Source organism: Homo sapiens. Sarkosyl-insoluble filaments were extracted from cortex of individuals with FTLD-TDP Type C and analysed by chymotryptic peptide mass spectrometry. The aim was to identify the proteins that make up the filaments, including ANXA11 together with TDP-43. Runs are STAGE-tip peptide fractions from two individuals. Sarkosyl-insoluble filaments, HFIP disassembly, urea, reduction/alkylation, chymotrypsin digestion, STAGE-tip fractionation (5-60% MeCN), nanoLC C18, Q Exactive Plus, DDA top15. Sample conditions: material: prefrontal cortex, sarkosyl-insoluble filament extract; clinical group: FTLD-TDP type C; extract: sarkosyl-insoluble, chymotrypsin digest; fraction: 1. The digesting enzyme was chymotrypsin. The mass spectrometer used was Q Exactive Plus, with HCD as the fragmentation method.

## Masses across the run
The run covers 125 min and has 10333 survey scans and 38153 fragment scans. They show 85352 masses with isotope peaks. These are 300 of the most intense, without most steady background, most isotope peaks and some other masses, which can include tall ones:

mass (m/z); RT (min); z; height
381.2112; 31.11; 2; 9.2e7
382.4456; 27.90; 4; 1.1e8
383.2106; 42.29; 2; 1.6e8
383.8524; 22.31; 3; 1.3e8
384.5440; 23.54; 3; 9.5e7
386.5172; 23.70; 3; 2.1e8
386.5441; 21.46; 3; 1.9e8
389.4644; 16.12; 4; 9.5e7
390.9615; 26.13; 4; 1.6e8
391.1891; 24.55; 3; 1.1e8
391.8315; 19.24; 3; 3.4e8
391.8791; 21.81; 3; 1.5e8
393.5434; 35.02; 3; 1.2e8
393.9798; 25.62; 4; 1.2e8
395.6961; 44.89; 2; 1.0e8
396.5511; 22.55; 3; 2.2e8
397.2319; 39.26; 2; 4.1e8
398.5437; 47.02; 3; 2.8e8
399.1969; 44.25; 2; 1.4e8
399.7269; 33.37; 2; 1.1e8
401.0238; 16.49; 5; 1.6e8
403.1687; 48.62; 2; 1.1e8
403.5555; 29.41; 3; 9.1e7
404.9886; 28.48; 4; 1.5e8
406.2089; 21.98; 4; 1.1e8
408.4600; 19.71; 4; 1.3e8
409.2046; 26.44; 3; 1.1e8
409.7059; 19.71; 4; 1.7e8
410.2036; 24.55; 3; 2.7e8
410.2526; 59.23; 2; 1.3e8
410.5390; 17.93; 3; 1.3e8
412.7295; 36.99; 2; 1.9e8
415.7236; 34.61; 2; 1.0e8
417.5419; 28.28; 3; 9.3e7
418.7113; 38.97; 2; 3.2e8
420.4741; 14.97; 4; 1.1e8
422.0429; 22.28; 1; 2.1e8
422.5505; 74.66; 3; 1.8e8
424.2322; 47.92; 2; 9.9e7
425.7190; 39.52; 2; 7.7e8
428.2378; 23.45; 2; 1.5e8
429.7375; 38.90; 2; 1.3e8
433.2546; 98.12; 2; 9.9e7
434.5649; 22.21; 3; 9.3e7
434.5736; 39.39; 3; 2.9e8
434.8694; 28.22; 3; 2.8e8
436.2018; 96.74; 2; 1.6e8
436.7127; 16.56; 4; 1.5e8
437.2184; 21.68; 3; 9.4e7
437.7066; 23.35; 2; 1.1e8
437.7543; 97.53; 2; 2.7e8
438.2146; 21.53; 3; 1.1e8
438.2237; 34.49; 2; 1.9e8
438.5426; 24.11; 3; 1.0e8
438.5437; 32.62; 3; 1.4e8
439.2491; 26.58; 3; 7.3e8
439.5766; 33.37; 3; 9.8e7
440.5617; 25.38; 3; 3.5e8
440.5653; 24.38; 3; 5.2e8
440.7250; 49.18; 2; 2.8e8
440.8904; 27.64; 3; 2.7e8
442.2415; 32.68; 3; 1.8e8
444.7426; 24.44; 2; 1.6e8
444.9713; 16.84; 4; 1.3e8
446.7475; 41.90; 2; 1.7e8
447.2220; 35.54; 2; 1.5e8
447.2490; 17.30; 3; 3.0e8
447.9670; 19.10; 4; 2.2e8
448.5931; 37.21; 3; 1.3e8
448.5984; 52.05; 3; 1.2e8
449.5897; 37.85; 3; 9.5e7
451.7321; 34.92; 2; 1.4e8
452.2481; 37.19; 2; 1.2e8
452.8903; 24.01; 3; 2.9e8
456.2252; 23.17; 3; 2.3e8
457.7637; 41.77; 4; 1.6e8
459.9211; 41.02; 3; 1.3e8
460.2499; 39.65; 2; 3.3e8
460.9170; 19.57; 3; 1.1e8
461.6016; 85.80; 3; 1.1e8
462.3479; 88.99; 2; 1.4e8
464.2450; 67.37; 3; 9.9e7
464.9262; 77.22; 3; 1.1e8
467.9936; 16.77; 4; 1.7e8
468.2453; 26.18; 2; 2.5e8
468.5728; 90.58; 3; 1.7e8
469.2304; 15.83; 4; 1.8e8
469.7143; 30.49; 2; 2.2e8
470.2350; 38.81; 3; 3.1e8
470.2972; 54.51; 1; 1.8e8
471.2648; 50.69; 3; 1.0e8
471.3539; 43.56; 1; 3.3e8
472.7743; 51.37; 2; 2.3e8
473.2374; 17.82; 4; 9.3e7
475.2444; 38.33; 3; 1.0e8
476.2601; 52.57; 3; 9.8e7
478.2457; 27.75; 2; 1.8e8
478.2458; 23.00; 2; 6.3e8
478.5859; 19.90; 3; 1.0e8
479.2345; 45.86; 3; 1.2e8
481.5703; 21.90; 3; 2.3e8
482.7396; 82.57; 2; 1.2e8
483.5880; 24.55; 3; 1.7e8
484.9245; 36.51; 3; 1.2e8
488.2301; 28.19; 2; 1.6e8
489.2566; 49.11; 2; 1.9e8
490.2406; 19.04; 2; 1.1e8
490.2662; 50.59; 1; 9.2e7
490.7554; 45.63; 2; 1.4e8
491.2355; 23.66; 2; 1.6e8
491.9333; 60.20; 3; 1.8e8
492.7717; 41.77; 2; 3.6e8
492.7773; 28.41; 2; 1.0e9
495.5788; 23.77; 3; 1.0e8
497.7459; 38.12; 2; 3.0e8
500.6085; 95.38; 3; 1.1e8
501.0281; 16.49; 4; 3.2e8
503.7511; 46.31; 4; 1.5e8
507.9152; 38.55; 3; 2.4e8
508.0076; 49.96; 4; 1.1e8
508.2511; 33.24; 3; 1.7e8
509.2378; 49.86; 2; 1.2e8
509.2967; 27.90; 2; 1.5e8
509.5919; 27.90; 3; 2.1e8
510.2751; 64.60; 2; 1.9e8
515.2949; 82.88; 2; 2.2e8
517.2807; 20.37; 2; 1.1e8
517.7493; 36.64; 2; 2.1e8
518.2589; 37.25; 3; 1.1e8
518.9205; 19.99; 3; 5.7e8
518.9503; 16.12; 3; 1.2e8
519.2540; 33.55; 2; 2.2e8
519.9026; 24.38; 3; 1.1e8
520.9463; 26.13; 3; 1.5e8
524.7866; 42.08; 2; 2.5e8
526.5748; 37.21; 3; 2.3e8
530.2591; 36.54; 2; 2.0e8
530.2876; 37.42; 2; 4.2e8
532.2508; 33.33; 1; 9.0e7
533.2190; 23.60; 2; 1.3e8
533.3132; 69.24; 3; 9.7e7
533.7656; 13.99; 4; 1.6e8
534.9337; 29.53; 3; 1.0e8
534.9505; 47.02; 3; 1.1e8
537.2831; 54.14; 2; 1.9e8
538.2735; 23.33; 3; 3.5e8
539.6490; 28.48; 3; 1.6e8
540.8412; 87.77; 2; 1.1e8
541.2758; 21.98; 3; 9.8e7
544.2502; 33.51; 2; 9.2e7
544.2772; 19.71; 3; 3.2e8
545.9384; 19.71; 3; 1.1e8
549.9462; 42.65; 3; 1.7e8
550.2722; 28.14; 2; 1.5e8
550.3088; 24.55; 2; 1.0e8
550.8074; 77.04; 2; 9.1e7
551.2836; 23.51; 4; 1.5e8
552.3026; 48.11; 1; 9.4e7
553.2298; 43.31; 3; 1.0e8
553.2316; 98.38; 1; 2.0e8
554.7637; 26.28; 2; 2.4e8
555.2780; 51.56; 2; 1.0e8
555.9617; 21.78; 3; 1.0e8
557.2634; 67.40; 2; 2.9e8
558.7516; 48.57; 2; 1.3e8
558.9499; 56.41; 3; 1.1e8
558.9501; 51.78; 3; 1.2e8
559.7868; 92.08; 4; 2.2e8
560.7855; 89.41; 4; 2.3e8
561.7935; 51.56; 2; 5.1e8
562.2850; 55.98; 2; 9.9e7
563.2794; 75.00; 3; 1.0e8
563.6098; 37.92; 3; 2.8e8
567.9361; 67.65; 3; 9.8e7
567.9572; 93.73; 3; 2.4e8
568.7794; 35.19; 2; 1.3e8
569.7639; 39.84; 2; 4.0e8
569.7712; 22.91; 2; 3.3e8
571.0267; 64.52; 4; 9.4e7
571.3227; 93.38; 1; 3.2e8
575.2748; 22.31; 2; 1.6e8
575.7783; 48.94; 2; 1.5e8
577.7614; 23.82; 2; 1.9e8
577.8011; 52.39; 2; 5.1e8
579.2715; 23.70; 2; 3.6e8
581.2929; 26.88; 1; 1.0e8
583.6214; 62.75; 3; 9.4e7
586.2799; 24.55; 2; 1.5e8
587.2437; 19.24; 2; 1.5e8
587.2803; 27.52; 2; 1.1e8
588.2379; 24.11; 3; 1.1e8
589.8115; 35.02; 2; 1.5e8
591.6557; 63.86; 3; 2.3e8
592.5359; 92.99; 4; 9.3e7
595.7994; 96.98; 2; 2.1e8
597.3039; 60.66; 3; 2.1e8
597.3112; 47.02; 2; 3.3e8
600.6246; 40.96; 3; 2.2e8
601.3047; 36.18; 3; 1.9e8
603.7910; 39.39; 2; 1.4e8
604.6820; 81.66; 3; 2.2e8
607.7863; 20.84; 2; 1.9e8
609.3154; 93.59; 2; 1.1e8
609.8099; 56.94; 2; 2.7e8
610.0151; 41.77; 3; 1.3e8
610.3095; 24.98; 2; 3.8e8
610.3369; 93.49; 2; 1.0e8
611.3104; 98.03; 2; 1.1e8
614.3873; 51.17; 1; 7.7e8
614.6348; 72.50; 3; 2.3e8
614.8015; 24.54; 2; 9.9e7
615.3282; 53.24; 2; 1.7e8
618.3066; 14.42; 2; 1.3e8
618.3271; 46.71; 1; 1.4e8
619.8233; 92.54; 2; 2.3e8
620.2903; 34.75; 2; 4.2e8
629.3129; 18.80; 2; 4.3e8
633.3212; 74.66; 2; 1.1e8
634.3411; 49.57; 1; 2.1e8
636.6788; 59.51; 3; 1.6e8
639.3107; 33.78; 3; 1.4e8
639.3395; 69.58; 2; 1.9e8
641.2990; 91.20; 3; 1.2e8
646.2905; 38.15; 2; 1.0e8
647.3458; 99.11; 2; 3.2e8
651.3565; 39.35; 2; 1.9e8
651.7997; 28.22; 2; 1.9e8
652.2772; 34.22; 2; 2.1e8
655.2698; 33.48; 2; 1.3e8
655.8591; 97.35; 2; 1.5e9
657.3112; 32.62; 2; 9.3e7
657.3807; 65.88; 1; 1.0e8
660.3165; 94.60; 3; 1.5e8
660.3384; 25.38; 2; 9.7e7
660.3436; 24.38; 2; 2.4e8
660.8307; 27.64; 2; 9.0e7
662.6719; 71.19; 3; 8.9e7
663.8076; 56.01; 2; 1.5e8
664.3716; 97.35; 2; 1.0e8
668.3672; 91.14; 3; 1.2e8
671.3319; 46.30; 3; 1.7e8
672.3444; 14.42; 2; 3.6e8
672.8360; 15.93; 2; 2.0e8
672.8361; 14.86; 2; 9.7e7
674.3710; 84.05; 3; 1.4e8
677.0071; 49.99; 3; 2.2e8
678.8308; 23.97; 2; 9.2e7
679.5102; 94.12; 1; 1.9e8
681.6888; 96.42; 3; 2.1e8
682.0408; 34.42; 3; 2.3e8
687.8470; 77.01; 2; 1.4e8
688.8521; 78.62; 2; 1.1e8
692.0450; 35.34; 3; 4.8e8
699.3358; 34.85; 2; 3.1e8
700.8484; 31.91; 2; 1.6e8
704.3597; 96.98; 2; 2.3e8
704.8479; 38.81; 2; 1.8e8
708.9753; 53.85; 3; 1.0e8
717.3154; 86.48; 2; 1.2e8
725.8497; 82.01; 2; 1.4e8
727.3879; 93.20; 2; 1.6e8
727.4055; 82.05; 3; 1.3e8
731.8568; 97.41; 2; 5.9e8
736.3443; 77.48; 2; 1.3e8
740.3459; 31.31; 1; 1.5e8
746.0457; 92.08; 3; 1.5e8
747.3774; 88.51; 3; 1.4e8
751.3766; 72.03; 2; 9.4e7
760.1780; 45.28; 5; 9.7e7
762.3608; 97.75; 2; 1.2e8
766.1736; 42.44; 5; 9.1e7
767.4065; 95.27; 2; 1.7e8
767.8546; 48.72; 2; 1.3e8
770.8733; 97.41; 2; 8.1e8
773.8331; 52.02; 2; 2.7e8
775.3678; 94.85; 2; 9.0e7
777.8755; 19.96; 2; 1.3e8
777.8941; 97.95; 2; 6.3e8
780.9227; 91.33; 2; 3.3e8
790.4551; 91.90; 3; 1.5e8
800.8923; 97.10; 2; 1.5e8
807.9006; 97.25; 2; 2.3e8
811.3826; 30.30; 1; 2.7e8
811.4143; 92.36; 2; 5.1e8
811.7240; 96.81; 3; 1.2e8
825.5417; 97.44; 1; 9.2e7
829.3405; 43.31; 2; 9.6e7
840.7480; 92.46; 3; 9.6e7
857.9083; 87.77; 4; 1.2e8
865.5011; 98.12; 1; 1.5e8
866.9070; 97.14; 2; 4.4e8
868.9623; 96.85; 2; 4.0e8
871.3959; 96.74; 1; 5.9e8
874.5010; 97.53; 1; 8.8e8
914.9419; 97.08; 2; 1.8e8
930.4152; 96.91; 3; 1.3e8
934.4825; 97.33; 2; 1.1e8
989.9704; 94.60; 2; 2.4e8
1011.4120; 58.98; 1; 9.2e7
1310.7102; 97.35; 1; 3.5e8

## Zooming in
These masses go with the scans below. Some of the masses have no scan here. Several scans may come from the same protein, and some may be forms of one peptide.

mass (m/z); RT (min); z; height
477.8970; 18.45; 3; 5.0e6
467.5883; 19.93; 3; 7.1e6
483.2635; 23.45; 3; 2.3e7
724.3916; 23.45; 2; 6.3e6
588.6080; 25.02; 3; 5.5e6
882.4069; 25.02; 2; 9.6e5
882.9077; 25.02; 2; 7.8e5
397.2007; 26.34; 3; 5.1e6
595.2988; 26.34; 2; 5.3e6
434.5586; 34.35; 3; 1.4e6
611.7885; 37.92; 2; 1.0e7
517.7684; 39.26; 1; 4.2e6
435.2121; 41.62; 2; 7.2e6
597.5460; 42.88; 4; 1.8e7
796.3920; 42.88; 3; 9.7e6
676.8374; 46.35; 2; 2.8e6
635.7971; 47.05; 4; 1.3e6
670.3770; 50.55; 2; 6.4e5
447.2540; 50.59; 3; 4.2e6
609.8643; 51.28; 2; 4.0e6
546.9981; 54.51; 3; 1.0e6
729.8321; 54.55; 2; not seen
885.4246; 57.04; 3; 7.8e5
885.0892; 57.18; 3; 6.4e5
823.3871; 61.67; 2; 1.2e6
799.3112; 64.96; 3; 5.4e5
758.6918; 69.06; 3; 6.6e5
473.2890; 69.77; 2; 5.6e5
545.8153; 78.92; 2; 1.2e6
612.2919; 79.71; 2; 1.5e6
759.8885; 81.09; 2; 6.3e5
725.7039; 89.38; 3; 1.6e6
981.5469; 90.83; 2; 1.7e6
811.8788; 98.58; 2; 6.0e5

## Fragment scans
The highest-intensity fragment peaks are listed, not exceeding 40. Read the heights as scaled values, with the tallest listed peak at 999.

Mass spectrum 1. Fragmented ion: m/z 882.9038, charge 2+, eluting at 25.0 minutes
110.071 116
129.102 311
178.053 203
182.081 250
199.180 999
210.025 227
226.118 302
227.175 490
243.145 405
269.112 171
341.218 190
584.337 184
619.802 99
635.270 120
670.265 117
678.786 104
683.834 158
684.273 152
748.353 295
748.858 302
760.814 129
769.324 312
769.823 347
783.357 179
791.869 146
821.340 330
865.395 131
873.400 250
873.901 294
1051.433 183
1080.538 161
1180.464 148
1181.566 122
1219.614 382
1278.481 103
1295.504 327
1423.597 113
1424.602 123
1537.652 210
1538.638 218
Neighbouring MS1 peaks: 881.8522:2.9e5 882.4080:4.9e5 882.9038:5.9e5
Likeliest peptide: LINKDETEHTGQESY as its M+1 isotope (confidence 0.99)
Ions assigned: y1 = 182.081, y2 = 269.112, y6 = 684.273, y7 = 821.340, y9 = 1051.433, y10 = 1180.464, y11 = 1295.504, y12 = 1423.597, y13 = 1537.652, y13++ = 769.324, b2 = 227.175, b3 = 341.218, b5 = 584.337, b9 = 1080.538, b10 = 1181.566, b11++ = 619.802, b12++ = 683.834, b13++ = 748.353, b14++ = 791.869, y11-NH3 = 1278.481, y13-NH3++ = 760.814, b14-NH3++ = 783.357, a2 = 199.180, p-H2O++ = 873.400, p-NH3++ = 873.901, NK internal = 243.145, Imm-H = 110.071, b13++ iso1 = 748.858, y13++ iso1 = 769.823, y12 iso1 = 1424.602

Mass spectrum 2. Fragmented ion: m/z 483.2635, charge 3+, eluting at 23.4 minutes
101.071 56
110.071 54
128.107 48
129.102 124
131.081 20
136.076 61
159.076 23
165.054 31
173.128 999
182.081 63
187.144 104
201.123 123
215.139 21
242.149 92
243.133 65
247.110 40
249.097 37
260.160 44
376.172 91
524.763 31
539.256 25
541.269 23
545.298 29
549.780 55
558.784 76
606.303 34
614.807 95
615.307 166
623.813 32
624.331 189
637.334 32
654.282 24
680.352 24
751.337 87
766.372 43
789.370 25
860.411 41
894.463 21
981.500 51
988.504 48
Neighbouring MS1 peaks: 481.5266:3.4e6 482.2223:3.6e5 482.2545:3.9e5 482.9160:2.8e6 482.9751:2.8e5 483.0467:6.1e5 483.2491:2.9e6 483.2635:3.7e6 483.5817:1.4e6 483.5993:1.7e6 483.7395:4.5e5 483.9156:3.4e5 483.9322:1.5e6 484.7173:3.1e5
Likeliest peptide: SIGTGSTKQEAKQL (confidence 0.60) or another sequence or form (confidence 0.40)
Ions assigned: y2 = 260.160, y10++ = 545.298, y12++ = 624.331, b2 = 201.123, y2-H2O = 242.149, y2-NH3 = 243.133, a2 = 173.128, GT-CO internal = 131.081, GT internal = 159.076, Imm-Q = 101.071

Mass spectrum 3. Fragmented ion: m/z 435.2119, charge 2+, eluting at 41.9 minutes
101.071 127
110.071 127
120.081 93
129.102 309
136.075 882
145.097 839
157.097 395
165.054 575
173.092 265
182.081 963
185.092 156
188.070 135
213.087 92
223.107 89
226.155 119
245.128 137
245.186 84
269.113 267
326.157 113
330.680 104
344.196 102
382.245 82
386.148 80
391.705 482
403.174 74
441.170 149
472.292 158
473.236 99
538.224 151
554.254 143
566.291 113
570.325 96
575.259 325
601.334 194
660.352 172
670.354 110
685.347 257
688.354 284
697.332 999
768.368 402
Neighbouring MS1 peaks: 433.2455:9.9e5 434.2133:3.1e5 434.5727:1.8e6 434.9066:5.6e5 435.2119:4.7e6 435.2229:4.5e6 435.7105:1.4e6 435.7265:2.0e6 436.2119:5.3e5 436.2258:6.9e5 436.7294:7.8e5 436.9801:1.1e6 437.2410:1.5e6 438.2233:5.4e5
Likeliest peptide: TAMRDLY (confidence 0.99)
Ions assigned: y1 = 182.081, y4 = 566.291, y5 = 697.332, y6 = 768.368, b2 = 173.092, b5 = 575.259, a2 = 145.097, MRD internal = 403.174, Imm-Y = 136.075

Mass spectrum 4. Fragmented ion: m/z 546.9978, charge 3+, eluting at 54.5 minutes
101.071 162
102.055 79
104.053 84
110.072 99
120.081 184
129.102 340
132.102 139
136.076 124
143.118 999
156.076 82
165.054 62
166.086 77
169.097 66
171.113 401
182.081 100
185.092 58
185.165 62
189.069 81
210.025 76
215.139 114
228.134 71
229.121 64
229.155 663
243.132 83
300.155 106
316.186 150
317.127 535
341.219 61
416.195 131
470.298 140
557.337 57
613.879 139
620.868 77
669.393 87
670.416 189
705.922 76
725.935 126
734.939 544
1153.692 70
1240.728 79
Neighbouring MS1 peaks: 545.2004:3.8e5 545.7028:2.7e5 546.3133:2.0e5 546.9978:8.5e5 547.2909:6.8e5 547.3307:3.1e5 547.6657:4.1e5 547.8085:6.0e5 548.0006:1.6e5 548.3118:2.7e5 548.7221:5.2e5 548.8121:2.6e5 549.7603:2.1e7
Likeliest peptide: AVEILNKEKKAVSPL (confidence 0.99)
Ions assigned: y1 = 132.102, y2 = 229.155, y3 = 316.186, y10++ = 557.337, y11++ = 613.879, y12++ = 670.416, y13++ = 734.939, b2 = 171.113, b3 = 300.155, b10 = 1153.692, b13++ = 705.922, y13-H2O++ = 725.935, a2 = 143.118, SP internal = 185.092, EI-CO internal = 215.139, LN internal = 228.134, EI internal = 243.132, ILN internal = 341.219, Imm-E = 102.055

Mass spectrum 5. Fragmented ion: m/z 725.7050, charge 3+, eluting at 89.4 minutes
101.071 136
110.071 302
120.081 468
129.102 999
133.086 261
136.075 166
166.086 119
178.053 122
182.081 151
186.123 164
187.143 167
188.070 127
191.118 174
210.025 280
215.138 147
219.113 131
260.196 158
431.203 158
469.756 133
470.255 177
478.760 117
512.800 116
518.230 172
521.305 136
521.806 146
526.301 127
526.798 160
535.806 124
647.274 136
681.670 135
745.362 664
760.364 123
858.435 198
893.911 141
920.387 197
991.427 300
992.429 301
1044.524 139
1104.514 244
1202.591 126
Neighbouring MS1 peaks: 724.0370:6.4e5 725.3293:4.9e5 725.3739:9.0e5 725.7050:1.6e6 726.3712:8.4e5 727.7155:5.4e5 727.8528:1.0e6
Likeliest peptide: GKKIDGQQTIIAC[Carbamidomethyl]IESHQF as its M+2 isotope (confidence 0.95)
Ions assigned: y1 = 166.086, y3 = 431.203, y4 = 518.230, y5 = 647.274, y6 = 760.364, y7 = 920.387, y8 = 991.427, y9 = 1104.514, b2 = 186.123, b9++ = 478.760, b9-H2O++ = 469.756, b9-NH3++ = 470.255, b10-H2O++ = 526.301, b10-NH3++ = 526.798, Imm-Q = 101.071, Imm-H = 110.071, Imm-F = 120.081, y8 iso1 = 992.429

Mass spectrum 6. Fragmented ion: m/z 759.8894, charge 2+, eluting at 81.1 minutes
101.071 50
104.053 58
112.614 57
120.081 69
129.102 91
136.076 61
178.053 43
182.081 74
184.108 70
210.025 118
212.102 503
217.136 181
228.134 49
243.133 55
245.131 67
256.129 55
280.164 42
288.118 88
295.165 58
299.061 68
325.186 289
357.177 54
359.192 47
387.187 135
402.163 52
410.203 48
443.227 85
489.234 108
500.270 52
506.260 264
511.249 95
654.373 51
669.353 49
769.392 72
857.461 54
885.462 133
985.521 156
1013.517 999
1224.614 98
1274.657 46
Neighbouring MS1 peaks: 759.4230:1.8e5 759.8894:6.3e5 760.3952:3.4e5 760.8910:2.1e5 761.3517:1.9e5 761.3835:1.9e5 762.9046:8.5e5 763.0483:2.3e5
Likeliest peptide: MLDAARNLQPNLY (confidence 0.90)
Ions assigned: y1 = 182.081, y2 = 295.165, y4 = 506.260, y11 = 1274.657, b2 = 245.131, b8 = 885.462, b9 = 1013.517, b11 = 1224.614, b12++ = 669.353, y4-NH3 = 489.234, a2 = 217.136, a8 = 857.461, a9 = 985.521, PN-CO internal = 184.108, PN internal = 212.102, NL internal = 228.134, PNL internal = 325.186, Imm-Q = 101.071, Imm-M = 104.053, Imm-Y = 136.076

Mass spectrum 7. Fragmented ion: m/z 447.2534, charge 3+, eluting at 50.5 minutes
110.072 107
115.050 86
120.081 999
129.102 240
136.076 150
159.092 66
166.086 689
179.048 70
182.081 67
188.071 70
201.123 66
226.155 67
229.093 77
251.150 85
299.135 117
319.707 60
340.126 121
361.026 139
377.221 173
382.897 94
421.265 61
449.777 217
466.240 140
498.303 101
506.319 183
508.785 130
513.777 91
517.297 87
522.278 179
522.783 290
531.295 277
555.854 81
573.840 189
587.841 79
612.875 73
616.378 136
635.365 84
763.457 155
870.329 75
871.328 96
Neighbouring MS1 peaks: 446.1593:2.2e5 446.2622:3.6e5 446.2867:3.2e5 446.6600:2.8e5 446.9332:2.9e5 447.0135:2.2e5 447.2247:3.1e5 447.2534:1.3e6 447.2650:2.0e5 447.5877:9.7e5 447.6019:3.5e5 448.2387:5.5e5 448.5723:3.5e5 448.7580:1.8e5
Likeliest peptide: IHRDLKPSNIF (confidence 0.99)
Ions assigned: y1 = 166.086, b2 = 251.150, b4 = 522.278, b5 = 635.365, b6 = 763.457, b9++ = 531.295, b10++ = 587.841, b9-NH3++ = 522.783, KP internal = 226.155, PSN internal = 299.135, Imm-H = 110.072, Imm-F = 120.081

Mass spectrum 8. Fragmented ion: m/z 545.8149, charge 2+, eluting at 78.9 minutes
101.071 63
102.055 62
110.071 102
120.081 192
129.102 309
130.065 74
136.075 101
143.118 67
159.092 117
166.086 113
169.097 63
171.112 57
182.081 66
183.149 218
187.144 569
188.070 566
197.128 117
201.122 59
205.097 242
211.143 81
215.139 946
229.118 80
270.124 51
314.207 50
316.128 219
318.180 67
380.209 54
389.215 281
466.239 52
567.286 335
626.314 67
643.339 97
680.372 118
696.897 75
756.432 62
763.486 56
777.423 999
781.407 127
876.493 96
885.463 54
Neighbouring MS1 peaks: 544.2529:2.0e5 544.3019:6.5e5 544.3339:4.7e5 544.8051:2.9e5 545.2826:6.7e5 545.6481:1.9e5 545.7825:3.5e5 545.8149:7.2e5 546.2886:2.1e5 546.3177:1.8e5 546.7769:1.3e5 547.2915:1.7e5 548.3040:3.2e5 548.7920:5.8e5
Likeliest peptide: TLVPITGRSF (confidence 0.99)
Ions assigned: y1 = 166.086, y4 = 466.239, y5 = 567.286, y6 = 680.372, y7 = 777.423, y7++ = 389.215, y8 = 876.493, b2 = 215.139, b3 = 314.207, y7-H2O++ = 380.209, b2-H2O = 197.128, a2 = 187.144, PI-CO internal = 183.149, PI internal = 211.143, Imm-F = 120.081

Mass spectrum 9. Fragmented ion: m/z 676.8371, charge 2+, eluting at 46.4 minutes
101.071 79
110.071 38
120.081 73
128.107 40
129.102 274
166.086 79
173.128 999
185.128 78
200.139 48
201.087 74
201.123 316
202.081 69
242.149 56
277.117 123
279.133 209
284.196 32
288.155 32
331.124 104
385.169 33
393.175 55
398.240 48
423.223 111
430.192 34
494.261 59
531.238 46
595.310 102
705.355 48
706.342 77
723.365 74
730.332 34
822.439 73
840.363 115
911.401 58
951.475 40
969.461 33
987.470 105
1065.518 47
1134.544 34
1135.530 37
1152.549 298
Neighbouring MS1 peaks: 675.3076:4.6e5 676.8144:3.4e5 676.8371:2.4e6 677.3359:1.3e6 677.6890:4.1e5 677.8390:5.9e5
Likeliest peptide: TVSNEVQTAKEF (confidence 0.99)
Ions assigned: y1 = 166.086, y3 = 423.223, y4 = 494.261, y5 = 595.310, y6 = 723.365, y7 = 822.439, y8 = 951.475, y9 = 1065.518, y10 = 1152.549, b2 = 201.123, b3 = 288.155, b5 = 531.238, y2-H2O = 277.117, y6-H2O = 705.355, y6-NH3 = 706.342, y10-H2O = 1134.544, y10-NH3 = 1135.530, b4-NH3 = 385.169, a2 = 173.128, AK internal = 200.139, SN internal = 202.081, SNE internal = 331.124, VSNE internal = 430.192, Imm-Q = 101.071, Imm-F = 120.081

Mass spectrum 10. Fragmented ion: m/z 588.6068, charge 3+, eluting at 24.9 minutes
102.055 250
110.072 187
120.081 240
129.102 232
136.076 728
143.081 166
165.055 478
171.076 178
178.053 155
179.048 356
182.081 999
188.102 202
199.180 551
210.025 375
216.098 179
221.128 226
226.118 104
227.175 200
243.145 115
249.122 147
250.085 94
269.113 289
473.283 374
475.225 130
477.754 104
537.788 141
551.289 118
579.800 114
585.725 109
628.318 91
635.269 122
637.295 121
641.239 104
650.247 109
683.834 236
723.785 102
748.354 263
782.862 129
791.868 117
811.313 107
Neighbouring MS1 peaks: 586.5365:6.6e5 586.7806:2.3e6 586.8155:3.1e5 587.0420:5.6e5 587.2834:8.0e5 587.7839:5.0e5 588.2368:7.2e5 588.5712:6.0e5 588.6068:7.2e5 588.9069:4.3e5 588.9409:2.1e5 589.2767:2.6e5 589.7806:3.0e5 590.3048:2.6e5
Likeliest peptide: LINKDETEHTGQESY (confidence 0.90)
Ions assigned: y1 = 182.081, y2 = 269.113, b2 = 227.175, b12++ = 683.834, b13++ = 748.354, b14++ = 791.868, b14-H2O++ = 782.862, a2 = 199.180, NK internal = 243.145, Imm-E = 102.055, Imm-H = 110.072, Imm-Y = 136.076

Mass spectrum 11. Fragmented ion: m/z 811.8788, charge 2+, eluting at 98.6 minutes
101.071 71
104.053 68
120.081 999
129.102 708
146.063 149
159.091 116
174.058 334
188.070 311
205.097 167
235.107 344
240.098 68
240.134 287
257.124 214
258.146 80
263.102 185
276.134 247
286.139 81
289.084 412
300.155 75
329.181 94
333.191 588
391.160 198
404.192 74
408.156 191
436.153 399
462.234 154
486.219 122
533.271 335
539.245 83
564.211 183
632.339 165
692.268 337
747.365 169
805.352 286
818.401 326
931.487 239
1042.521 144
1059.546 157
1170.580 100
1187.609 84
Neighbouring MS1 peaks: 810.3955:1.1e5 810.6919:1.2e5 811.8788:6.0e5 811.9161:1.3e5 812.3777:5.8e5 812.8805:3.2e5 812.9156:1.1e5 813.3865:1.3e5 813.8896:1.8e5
Likeliest peptide: [Acetyl]-MDFQQLADVAEKW (confidence 0.99)
Ions assigned: y1 = 205.097, y2 = 333.191, y3 = 462.234, y4 = 533.271, y5 = 632.339, y6 = 747.365, y7 = 818.401, y8 = 931.487, y9 = 1059.546, y10 = 1187.609, b1 = 174.058, b2 = 289.084, b3 = 436.153, b4 = 564.211, b5 = 692.268, b6 = 805.352, y9-NH3 = 1042.521, y10-NH3 = 1170.580, a1 = 146.063, a3 = 408.156, DF-CO internal = 235.107, EK-H2O internal = 240.134, QQ internal = 257.124, EK internal = 258.146, DF internal = 263.102, FQ internal = 276.134, ADV internal = 286.139, LAD internal = 300.155, AEK internal = 329.181, DFQ internal = 391.160, FQQ internal = 404.192, Imm-Q = 101.071, Imm-M = 104.053, Imm-F = 120.081, Imm-W = 159.091

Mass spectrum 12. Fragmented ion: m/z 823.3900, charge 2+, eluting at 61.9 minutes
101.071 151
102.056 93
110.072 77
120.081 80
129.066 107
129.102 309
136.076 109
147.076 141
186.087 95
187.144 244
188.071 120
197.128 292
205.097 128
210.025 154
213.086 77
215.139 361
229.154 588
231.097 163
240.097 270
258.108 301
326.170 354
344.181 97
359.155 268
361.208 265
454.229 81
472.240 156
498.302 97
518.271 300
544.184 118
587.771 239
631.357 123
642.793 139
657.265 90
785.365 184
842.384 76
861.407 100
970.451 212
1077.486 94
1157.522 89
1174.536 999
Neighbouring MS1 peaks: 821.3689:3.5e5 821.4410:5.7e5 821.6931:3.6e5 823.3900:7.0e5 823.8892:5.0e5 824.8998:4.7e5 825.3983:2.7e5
Likeliest peptide: ITEQPSEDDIKGQW (confidence 0.99)
Ions assigned: y1 = 205.097, y4 = 518.271, y5 = 631.357, y7 = 861.407, y9 = 1077.486, y10 = 1174.536, y10++ = 587.771, b2 = 215.139, b3 = 344.181, b4 = 472.240, b7 = 785.365, y11-H2O++ = 642.793, b2-H2O = 197.128, b3-H2O = 326.170, b4-H2O = 454.229, a2 = 187.144, GQ internal = 186.087, TE-H2O internal = 213.086, TE internal = 231.097, EQ-H2O internal = 240.097, EQ internal = 258.108, TEQ internal = 359.155, PSEDD internal = 544.184, Imm-Q = 101.071, Imm-E = 102.056

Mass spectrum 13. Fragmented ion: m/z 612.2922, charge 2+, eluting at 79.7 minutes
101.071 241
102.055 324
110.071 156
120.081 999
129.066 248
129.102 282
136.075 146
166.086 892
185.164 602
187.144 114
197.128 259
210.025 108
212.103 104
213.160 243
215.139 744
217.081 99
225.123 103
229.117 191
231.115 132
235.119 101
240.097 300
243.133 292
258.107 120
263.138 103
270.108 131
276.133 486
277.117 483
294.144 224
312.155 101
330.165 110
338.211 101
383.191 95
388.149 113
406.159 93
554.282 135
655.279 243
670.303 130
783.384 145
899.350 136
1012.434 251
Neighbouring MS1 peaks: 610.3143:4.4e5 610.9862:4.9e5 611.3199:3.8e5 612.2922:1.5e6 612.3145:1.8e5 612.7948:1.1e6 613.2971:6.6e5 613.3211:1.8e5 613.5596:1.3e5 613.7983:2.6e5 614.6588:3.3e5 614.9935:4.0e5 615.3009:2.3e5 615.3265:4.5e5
Likeliest peptide: EILDTAGTEQF (confidence 0.90)
Ions assigned: y1 = 166.086, y2 = 294.144, b2 = 243.133, y2-H2O = 276.133, y2-NH3 = 277.117, y3-NH3 = 406.159, b2-H2O = 225.123, b3-H2O = 338.211, b5-H2O = 554.282, b8-H2O = 783.384, a1 = 102.055, a2 = 215.139, AG internal = 129.066, DT internal = 217.081, LD internal = 229.117, EQ-H2O internal = 240.097, EQ internal = 258.107, LDT-H2O internal = 312.155, LDT internal = 330.165, Imm-Q = 101.071, Imm-F = 120.081

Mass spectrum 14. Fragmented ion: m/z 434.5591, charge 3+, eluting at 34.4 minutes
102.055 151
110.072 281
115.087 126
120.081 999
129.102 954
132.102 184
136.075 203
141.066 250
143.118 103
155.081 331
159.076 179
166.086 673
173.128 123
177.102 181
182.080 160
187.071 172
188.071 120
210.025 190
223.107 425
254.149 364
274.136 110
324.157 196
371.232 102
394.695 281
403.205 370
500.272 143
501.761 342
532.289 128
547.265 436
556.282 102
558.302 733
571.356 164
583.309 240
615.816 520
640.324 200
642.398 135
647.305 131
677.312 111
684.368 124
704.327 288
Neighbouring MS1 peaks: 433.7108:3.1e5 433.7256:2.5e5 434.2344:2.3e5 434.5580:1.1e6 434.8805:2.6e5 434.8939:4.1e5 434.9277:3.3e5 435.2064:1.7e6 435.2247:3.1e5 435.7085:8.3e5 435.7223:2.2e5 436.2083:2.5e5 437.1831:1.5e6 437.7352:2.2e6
Likeliest peptide: ADLVREAPGRSM (confidence 0.90)
Ions assigned: y5 = 547.265, y5++ = 274.136, y9++ = 501.761, y10++ = 558.302, y11++ = 615.816, b2 = 187.071, b6 = 684.368, a2 = 159.076, Imm-E = 102.055

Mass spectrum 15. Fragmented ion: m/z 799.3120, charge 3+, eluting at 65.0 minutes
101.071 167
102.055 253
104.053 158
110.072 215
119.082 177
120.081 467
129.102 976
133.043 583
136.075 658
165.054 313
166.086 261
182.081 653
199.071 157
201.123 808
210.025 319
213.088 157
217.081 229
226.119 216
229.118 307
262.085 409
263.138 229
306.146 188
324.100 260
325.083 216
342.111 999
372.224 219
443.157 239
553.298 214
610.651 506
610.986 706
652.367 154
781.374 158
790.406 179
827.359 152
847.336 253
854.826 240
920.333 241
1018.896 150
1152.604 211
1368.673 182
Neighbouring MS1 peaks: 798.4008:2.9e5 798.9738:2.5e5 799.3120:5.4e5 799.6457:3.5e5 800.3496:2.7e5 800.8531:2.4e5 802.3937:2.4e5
Likeliest peptide: NKSEDGDTPDMKC[Carbamidomethyl]DDMLTC[Carbamidomethyl]Y as its M+1 isotope (confidence 0.90)
Ions assigned: y1 = 182.081, y2 = 342.111, y3 = 443.157, b8 = 847.336, b15++ = 854.826, b16++ = 920.333, y2-H2O = 324.100, b2-NH3 = 226.119, b18-NH3++ = 1018.896, Imm-E = 102.055, Imm-M = 104.053, Imm-C(cam) = 133.043, Imm-Y = 136.075

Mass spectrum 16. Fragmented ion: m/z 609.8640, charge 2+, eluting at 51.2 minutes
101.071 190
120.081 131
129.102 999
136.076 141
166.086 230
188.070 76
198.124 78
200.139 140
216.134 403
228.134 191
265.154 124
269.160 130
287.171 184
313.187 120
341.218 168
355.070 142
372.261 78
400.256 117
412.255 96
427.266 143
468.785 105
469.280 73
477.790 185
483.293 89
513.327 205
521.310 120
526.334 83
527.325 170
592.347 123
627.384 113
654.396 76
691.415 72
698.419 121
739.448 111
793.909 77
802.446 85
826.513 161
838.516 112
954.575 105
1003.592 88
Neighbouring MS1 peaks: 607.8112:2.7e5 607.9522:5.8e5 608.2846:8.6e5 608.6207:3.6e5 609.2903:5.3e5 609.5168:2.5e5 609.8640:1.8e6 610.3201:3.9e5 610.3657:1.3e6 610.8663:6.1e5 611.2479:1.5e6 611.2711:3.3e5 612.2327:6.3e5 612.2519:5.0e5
Likeliest peptide: SKAIQVAKQVF (confidence 0.99)
Ions assigned: y1 = 166.086, y2 = 265.154, y4 = 521.310, y5 = 592.347, y6 = 691.415, y9 = 1003.592, b2 = 216.134, b3 = 287.171, b4 = 400.256, b6 = 627.384, b7 = 698.419, b8 = 826.513, b9 = 954.575, b9++ = 477.790, b10++ = 527.325, y7-NH3 = 802.446, b2-H2O = 198.124, b3-H2O = 269.160, b9-H2O++ = 468.785, b9-NH3++ = 469.280, a4 = 372.261, KA internal = 200.139, QV internal = 228.134, AIQ internal = 313.187, IQV internal = 341.218, AIQV internal = 412.255, QVAK internal = 427.266, Imm-Q = 101.071, Imm-F = 120.081

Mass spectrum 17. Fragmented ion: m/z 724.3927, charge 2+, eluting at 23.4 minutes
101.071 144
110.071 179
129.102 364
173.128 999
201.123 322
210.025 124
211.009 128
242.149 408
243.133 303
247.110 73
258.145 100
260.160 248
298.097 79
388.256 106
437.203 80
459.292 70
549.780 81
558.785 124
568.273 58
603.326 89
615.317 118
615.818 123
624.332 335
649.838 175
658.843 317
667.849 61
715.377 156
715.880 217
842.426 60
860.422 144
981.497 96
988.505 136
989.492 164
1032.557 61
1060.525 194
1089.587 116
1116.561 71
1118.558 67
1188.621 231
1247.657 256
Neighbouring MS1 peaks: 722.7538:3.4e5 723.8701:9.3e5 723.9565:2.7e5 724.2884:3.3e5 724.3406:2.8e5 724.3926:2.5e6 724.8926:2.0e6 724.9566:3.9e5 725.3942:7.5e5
Likeliest peptide: SIGTGSTKQEAKQL (confidence 0.99)
Ions assigned: y2 = 260.160, y3 = 388.256, y4 = 459.292, y10 = 1089.587, y12 = 1247.657, y12++ = 624.332, b2 = 201.123, b3 = 258.145, b10 = 989.492, b11 = 1060.525, b12 = 1188.621, b13++ = 658.843, y2-H2O = 242.149, y2-NH3 = 243.133, y12-NH3++ = 615.818, b13-H2O++ = 649.838, a2 = 173.128, p-NH3++ = 715.880, Imm-Q = 101.071

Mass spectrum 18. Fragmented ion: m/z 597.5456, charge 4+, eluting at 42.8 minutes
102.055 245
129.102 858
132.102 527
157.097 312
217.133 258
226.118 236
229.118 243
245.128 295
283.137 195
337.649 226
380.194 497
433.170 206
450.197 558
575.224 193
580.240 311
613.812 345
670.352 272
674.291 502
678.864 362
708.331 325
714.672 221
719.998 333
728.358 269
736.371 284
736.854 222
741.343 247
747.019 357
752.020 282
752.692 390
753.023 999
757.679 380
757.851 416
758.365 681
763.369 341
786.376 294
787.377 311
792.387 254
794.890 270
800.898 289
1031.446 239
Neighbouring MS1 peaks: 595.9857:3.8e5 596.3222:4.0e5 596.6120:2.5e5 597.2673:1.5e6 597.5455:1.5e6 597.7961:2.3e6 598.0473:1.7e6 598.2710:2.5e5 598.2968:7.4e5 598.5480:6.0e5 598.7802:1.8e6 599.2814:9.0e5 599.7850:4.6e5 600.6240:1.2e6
Likeliest peptide: VGNKC[Carbamidomethyl]DLEDERVVGKEQGQNL (confidence 0.99)
Ions assigned: y1 = 132.102, y12++ = 678.864, y13++ = 736.371, y14++ = 800.898, y20+++ = 763.369, b2 = 157.097, b6 = 674.291, b6++ = 337.649, b7 = 787.377, b9 = 1031.446, b12++ = 708.331, b14++ = 786.376, b19+++ = 714.672, b20+++ = 752.692, y2-NH3 = 229.118, y12-NH3++ = 670.352, y14-NH3++ = 792.387, b8-NH3++ = 450.197, a2 = 129.102, Imm-E = 102.055, b20+++ iso1 = 753.023

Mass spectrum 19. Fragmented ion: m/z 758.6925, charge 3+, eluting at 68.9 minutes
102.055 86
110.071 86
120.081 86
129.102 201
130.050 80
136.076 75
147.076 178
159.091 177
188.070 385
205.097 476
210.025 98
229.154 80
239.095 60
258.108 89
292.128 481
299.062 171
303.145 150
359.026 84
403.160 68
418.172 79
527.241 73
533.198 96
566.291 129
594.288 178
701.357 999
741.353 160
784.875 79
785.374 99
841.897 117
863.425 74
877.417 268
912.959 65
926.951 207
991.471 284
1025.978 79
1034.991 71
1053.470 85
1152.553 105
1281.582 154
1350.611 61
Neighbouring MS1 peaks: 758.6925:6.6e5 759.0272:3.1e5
Likeliest peptide: RKEATDPRPC[Carbamidomethyl]EVENAVESW as its M+1 isotope (confidence 0.90)
Ions assigned: y1 = 205.097, y2 = 292.128, b6 = 701.357, b13++ = 784.875, b14++ = 841.897, b15++ = 877.417, b16++ = 926.951, b17++ = 991.471, b18++ = 1034.991, y3-H2O = 403.160, b18-H2O++ = 1025.978, Imm-E = 102.055, Imm-W = 159.091, b13++ iso1 = 785.374

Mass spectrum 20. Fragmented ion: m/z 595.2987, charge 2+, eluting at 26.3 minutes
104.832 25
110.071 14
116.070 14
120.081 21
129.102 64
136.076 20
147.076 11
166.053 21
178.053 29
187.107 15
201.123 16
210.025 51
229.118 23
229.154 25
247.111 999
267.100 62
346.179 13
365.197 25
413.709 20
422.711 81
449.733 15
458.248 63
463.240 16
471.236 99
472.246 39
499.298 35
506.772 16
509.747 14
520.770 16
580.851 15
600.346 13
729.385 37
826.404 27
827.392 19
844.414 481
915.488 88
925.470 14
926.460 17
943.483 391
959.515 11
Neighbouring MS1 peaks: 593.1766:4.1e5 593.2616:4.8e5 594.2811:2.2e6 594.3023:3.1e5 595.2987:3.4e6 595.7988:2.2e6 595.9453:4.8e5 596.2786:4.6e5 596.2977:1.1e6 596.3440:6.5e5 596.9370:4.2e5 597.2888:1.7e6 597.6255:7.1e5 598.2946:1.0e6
Likeliest peptide: RVKDTEDVPM (confidence 0.99)
Ions assigned: y2 = 247.111, y3 = 346.179, b4 = 499.298, b5 = 600.346, b6 = 729.385, b6++ = 365.197, b7 = 844.414, b7++ = 422.711, b8 = 943.483, b8++ = 472.246, b9++ = 520.770, b7-H2O = 826.404, b7-NH3 = 827.392, b7-H2O++ = 413.709, b8-H2O = 925.470, b8-NH3 = 926.460, b8-H2O++ = 463.240, a8 = 915.488

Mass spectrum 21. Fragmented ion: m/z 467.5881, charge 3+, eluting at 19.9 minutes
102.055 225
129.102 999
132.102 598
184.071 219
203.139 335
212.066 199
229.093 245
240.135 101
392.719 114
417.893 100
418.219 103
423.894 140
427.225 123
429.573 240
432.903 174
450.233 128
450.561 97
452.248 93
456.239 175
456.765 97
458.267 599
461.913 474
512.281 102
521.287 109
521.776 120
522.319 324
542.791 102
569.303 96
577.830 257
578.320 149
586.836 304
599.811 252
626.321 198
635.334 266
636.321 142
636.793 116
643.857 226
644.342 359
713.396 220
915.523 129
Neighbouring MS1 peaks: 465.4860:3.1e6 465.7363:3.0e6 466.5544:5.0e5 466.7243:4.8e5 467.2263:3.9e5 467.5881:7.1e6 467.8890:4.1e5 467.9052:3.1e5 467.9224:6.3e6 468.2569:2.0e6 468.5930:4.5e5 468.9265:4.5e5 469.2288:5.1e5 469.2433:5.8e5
Likeliest peptide: NNEKAEREVKAL (confidence 0.99)
Ions assigned: y1 = 132.102, y2 = 203.139, y8 = 915.523, y8++ = 458.267, y9++ = 522.319, y10++ = 586.836, y11++ = 643.857, y11+++ = 429.573, b2 = 229.093, b10++ = 599.811, b11++ = 635.334, y10-H2O++ = 577.830, y10-NH3++ = 578.320, b2-NH3 = 212.066, b11-H2O++ = 626.321, p-NH3+++ = 461.913, Imm-E = 102.055

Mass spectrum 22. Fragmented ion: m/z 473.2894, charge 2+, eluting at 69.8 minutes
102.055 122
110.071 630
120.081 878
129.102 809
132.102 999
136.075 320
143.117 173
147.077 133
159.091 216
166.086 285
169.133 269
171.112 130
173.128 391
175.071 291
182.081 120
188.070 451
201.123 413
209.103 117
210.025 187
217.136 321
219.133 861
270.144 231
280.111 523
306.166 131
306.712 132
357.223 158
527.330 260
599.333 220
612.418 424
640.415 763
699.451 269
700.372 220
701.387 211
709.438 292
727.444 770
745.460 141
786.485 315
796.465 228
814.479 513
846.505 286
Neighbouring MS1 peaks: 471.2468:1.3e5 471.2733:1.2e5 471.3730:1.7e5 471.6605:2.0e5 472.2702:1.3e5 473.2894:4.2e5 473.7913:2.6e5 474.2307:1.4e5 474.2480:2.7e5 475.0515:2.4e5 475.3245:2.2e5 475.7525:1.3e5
Likeliest peptide: VTRLGISSL (confidence 0.99)
Ions assigned: y1 = 132.102, y2 = 219.133, y3 = 306.166, y7 = 745.460, y8 = 846.505, b2 = 201.123, b3 = 357.223, b5 = 527.330, b6 = 640.415, b7 = 727.444, b8 = 814.479, b7-H2O = 709.438, b8-H2O = 796.465, a2 = 173.128, a6 = 612.418, a7 = 699.451, a8 = 786.485, LG-CO internal = 143.117, SS-CO internal = 147.077, LG internal = 171.112, SS internal = 175.071

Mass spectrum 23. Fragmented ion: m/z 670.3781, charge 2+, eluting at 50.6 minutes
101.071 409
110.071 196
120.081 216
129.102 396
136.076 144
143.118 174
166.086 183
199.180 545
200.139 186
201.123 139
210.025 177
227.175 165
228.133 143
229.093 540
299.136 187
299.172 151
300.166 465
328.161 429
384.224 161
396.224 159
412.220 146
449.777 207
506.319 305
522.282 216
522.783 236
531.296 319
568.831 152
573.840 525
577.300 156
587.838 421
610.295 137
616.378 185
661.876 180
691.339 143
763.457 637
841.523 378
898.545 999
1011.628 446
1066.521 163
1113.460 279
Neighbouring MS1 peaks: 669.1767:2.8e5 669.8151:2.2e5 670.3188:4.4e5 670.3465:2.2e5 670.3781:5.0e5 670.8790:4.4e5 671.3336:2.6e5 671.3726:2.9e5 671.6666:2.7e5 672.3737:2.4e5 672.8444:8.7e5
The same neutral mass as scan 7, at another charge and at about the same time. Shared peaks include scan 7's b4, b6, b9++, b10++ and y1.
Likeliest peptide: IHRDLKPSNIF (confidence 0.90)
Ions assigned: y1 = 166.086, y5 = 577.300, b4 = 522.282, b6 = 763.457, b9++ = 531.296, b10++ = 587.838, b9-NH3++ = 522.783, PSN internal = 299.136, PSNI internal = 412.220, Imm-H = 110.071, Imm-F = 120.081

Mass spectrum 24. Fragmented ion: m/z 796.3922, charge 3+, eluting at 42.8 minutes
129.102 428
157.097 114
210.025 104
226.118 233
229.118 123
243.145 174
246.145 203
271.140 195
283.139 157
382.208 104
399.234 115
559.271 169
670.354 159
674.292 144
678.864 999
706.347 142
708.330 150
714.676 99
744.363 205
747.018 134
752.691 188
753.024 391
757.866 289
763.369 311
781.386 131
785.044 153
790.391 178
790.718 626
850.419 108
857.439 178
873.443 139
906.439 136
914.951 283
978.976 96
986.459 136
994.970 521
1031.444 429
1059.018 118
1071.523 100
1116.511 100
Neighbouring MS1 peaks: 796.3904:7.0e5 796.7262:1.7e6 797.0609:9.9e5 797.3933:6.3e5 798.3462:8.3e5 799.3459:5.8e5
Same neutral mass as scan 18, in a different charge state and at about the same time. The peaks in common include scan 18's b2, b6, b9, b12++, y12++ and y20+++.
Likeliest peptide: VGNKC[Carbamidomethyl]DLEDERVVGKEQGQNL (confidence 0.99)
Ions assigned: y2 = 246.145, y8 = 873.443, y12++ = 678.864, y15++ = 857.439, y17++ = 994.970, y18++ = 1059.018, y18+++ = 706.347, y19+++ = 744.363, y20+++ = 763.369, b2 = 157.097, b3 = 271.140, b4 = 399.234, b5 = 559.271, b6 = 674.292, b9 = 1031.444, b12++ = 708.330, b13++ = 757.866, b15++ = 850.419, b16++ = 914.951, b17++ = 978.976, b19++ = 1071.523, y2-NH3 = 229.118, y12-NH3++ = 670.354, y17-NH3++ = 986.459, b4-NH3 = 382.208, b16-NH3++ = 906.439, a2 = 129.102, a3 = 243.145, p-H2O+++ = 790.391, p-NH3+++ = 790.718

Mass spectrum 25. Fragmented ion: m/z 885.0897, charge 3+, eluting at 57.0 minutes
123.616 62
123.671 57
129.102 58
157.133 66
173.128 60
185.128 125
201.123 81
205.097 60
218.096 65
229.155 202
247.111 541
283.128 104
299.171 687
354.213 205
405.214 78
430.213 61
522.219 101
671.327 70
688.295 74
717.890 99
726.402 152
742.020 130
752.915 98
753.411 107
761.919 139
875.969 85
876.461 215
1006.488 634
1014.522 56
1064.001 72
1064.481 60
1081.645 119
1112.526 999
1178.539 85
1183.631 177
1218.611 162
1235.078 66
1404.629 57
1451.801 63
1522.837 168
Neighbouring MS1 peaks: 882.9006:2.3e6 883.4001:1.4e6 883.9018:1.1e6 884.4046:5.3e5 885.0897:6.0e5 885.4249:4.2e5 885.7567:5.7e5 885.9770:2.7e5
Likeliest peptide: LANMPDPTQDEVRGDGEEGERKPL (confidence 0.90)
Ions assigned: y2 = 229.155, y9 = 1014.522, y18++ = 1006.488, y19++ = 1064.001, y20++ = 1112.526, y22++ = 1235.078, b2 = 185.128, b3 = 299.171, b4 = 430.213, a2 = 157.133

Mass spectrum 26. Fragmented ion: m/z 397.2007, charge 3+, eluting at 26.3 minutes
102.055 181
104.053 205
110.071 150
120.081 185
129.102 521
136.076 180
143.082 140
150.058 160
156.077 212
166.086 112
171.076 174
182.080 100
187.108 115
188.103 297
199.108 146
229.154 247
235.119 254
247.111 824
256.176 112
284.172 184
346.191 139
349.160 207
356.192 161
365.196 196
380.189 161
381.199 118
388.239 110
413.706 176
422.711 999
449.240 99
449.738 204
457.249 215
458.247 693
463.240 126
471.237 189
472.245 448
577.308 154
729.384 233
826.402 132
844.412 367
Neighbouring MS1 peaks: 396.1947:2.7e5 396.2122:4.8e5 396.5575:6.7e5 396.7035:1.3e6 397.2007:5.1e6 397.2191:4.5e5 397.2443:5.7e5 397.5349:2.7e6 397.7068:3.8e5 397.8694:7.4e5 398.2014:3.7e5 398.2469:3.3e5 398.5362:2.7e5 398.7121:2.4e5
Same neutral mass as scan 20, in a different charge state and at about the same time. The peaks in common include that scan's b6, b6++, b7, b7++, b8++ and y2.
Likeliest peptide: RVKDTEDVPM (confidence 0.99)
Ions assigned: y1 = 150.058, y2 = 247.111, b2 = 256.176, b6 = 729.384, b6++ = 365.196, b7 = 844.412, b7++ = 422.711, b8++ = 472.245, b2-NH3++ = 120.081, b6-H2O++ = 356.192, b7-H2O = 826.402, b7-H2O++ = 413.706, b8-H2O++ = 463.240, Imm-E = 102.055, Imm-M = 104.053

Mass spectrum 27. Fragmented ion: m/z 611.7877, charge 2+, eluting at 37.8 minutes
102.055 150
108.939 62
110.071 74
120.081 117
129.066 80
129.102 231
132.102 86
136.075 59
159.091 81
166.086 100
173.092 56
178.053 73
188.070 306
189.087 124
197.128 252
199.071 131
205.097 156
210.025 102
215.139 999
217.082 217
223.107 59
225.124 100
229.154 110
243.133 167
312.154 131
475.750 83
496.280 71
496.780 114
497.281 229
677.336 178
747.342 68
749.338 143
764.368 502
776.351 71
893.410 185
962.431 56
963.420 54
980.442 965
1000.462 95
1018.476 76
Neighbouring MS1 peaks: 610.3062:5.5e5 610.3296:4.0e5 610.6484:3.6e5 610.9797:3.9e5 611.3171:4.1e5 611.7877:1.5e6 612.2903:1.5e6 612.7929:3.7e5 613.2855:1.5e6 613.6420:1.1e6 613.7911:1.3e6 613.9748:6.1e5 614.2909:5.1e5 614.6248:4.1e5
Likeliest peptide: EISESSRTQW (confidence 0.99)
Ions assigned: y1 = 205.097, y5 = 677.336, y6 = 764.368, y7 = 893.410, y8 = 980.442, b2 = 243.133, b9 = 1018.476, y6-NH3 = 747.342, y8-H2O = 962.431, y8-NH3 = 963.420, b2-H2O = 225.124, b3-H2O = 312.154, b9-H2O = 1000.462, a1 = 102.055, a2 = 215.139, SE-CO internal = 189.087, SE-H2O internal = 199.071, SE internal = 217.082, Imm-W = 159.091

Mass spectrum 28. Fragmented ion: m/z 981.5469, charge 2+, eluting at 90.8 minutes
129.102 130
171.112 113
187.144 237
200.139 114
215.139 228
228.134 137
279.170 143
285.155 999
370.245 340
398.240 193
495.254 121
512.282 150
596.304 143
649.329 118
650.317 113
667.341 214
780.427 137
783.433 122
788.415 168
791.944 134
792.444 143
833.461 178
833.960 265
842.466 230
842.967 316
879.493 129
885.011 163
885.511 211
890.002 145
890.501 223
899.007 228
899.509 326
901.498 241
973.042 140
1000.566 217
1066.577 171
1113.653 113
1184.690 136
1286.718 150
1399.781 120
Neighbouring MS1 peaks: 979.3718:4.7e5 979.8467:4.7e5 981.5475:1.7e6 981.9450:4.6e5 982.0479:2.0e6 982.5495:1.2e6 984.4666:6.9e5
Likeliest peptide: IGNLNTALVKKSDVETIF (confidence 0.90)
Ions assigned: y2 = 279.170, y9 = 1066.577, b2 = 171.112, b3 = 285.155, b4 = 398.240, b5 = 512.282, b15++ = 791.944, b16++ = 842.466, b17++ = 899.007, b5-NH3 = 495.254, b6-NH3 = 596.304, b7-NH3 = 667.341, b8-NH3 = 780.427, b9-NH3 = 879.493, b15-NH3++ = 783.433, b16-H2O++ = 833.461, b16-NH3++ = 833.960, b17-H2O++ = 890.002, b17-NH3++ = 890.501, a4 = 370.245, p-NH3++ = 973.042, TI-CO internal = 187.144, NL-CO internal = 200.139, TI internal = 215.139, NL internal = 228.134, b15++ iso1 = 792.444, b16++ iso1 = 842.967, b17++ iso1 = 899.509

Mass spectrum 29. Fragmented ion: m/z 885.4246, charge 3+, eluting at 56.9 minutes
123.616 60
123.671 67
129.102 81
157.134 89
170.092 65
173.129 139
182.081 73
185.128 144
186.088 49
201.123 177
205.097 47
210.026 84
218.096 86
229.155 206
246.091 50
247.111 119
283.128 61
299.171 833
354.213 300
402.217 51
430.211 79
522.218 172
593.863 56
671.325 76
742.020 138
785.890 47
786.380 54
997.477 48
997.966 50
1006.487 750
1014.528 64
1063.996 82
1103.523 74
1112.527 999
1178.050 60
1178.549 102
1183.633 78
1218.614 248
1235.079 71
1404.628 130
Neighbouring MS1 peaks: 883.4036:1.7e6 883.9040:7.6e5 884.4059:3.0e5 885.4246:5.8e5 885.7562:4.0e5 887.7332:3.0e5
Likeliest peptide: LANMPDPTQDEVRGDGEEGERKPL as its M+1 isotope (confidence 0.90)
Ions assigned: y2 = 229.155, y9 = 1014.528, y14++ = 785.890, y18++ = 1006.487, y19++ = 1063.996, y20++ = 1112.527, y21++ = 1178.050, y22++ = 1235.079, b2 = 185.128, b3 = 299.171, b4 = 430.211, y18-NH3++ = 997.966, y20-H2O++ = 1103.523, a2 = 157.134, a4 = 402.217, AN internal = 186.088, NM-CO internal = 218.096, NM internal = 246.091, y21++ iso1 = 1178.549

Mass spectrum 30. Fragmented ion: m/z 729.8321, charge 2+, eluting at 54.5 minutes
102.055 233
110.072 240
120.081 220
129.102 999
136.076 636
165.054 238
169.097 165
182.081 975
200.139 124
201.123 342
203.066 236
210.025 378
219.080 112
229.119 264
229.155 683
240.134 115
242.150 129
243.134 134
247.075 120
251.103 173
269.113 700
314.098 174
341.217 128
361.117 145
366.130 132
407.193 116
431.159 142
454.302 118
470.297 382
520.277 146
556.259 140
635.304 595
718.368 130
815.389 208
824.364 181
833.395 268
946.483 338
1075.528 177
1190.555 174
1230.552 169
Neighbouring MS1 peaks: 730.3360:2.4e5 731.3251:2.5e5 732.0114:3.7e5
Likeliest peptide: VEKYDPTIEDSY (confidence 0.99)
Ions assigned: y1 = 182.081, y2 = 269.113, y7 = 824.364, y10 = 1230.552, b2 = 229.119, b4 = 520.277, b5 = 635.304, b7 = 833.395, b8 = 946.483, b9 = 1075.528, b10 = 1190.555, y2-H2O = 251.103, y3-H2O = 366.130, b7-H2O = 815.389, a2 = 201.123, DS internal = 203.066, IE internal = 243.134, KYD internal = 407.193, PTIED internal = 556.259, Imm-E = 102.055, Imm-Y = 136.076

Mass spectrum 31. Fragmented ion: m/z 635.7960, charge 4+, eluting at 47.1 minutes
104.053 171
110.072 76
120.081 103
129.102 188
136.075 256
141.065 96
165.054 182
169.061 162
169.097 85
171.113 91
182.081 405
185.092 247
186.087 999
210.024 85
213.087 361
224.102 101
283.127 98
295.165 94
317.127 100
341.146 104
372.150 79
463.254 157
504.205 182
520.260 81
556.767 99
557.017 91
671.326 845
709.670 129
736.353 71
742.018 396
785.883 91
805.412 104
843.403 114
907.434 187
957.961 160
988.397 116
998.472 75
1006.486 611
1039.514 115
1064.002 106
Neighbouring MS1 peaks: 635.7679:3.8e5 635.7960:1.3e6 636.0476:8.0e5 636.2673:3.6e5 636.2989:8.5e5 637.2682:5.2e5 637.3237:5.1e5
Against scan 25, this peptide measures about 113.09 Da lighter. Shared peaks include scan 25's y18++ and y19++. Moved by the same mass: scan 25's b4 to 317.127 (b3 here).
Likeliest peptide: ANMPDPTQDEVRGDGEEGERKPL (confidence 0.90)
Ions assigned: y14++ = 785.883, y15++ = 843.403, y16++ = 907.434, y17++ = 957.961, y18++ = 1006.486, y18+++ = 671.326, y19++ = 1064.002, y19+++ = 709.670, y20+++ = 742.018, b2 = 186.087, b3 = 317.127, y10-NH3++ = 556.767, b2-NH3 = 169.061, PD-CO internal = 185.092, PD internal = 213.087, Imm-M = 104.053

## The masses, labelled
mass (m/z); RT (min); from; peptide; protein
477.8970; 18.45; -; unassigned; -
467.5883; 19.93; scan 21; NNEKAEREVKAL; EIF2AK2
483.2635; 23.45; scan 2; SIGTGSTKQEAKQL (uncertain); EIF2AK2, if the peptide is right
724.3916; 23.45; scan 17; SIGTGSTKQEAKQL; EIF2AK2
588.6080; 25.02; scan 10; LINKDETEHTGQESY; RYR2 (or a close relative)
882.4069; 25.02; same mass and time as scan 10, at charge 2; LINKDETEHTGQESY; RYR2 (or a close relative)
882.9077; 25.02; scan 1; LINKDETEHTGQESY as its M+1 isotope; RYR2 (or a close relative)
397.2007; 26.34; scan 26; RVKDTEDVPM; RAP1A
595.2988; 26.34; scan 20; RVKDTEDVPM; RAP1A
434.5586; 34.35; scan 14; ADLVREAPGRSM; CCDC177
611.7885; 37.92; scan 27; EISESSRTQW; RYR2 (or a close relative)
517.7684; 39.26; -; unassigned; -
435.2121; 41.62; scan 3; TAMRDLY; RAP1A (or a close relative)
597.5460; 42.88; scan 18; VGNKC[Carbamidomethyl]DLEDERVVGKEQGQNL; RAP1A (or a close relative)
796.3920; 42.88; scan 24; VGNKC[Carbamidomethyl]DLEDERVVGKEQGQNL; RAP1A (or a close relative)
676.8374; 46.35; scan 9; TVSNEVQTAKEF; CAPZA2
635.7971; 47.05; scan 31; ANMPDPTQDEVRGDGEEGERKPL; RYR2
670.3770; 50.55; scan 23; IHRDLKPSNIF; EIF2AK2
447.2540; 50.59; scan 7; IHRDLKPSNIF; EIF2AK2
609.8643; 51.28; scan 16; SKAIQVAKQVF; RYR2
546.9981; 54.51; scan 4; AVEILNKEKKAVSPL; EIF2AK2
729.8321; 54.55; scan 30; VEKYDPTIEDSY; RAP1A (or a close relative)
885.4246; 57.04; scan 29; LANMPDPTQDEVRGDGEEGERKPL as its M+1 isotope; RYR2
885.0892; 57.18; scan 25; LANMPDPTQDEVRGDGEEGERKPL; RYR2
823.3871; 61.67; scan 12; ITEQPSEDDIKGQW; RYR2 (or a close relative)
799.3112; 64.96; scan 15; NKSEDGDTPDMKC[Carbamidomethyl]DDMLTC[Carbamidomethyl]Y as its M+1 isotope; RYR2
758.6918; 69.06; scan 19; RKEATDPRPC[Carbamidomethyl]EVENAVESW as its M+1 isotope; CAPZA2
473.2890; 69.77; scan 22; VTRLGISSL; AGL
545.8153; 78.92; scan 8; TLVPITGRSF; CCDC177
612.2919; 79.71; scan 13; EILDTAGTEQF; RAP1A (or a close relative)
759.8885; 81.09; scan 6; MLDAARNLQPNLY; AGL
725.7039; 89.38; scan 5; GKKIDGQQTIIAC[Carbamidomethyl]IESHQF as its M+2 isotope; CAPZA2
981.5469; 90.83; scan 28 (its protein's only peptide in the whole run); IGNLNTALVKKSDVETIF; RALY (rests on one peptide)
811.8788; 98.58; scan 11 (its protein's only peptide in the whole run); [Acetyl]-MDFQQLADVAEKW; MTURN (rests on one peptide)

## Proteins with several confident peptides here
- Scans 1, 10, 12, 15, 16, 25, 27, 29 and 31: 7 peptides of Ryanodine receptor 2 (RYR2, Q92736). These scans cover residues 3907-3917, 4151-4160, 4331-4354, 4617-4630, 4794-4813 and 4925-4939 of its 4967 residues. 3 of the peptides could also come from a close relative.
- Scans 3, 13, 18, 20, 24, 26 and 30: 5 peptides of Ras-related protein Rap-1A (RAP1A, P62834). These scans cover residues 29-40, 54-71, 102-111 and 114-134 of its 184 residues. 4 of the peptides could also come from a close relative.
- Scans 4, 7, 17, 21 and 23: 4 peptides of Interferon-induced, double-stranded RNA-activated protein kinase (EIF2AK2, P19525). These scans cover residues 71-85, 143-156, 301-312 and 411-421 of its 551 residues. Scan 2 may belong here too.
- Scans 5, 9 and 19: 3 peptides of F-actin-capping protein subunit alpha-2 (CAPZA2, P47755). These scans cover residues 102-120, 145-163 and 217-228 of its 286 residues.
- Scans 6 and 22: 2 peptides of Glycogen debranching enzyme (AGL, P35573). These scans cover residues 539-551 and 568-576 of its 1532 residues.
- Scans 8 and 14: 2 peptides of Coiled-coil domain-containing protein 177 (CCDC177, Q9NQR7). These scans cover residues 116-127 and 294-303 of its 707 residues.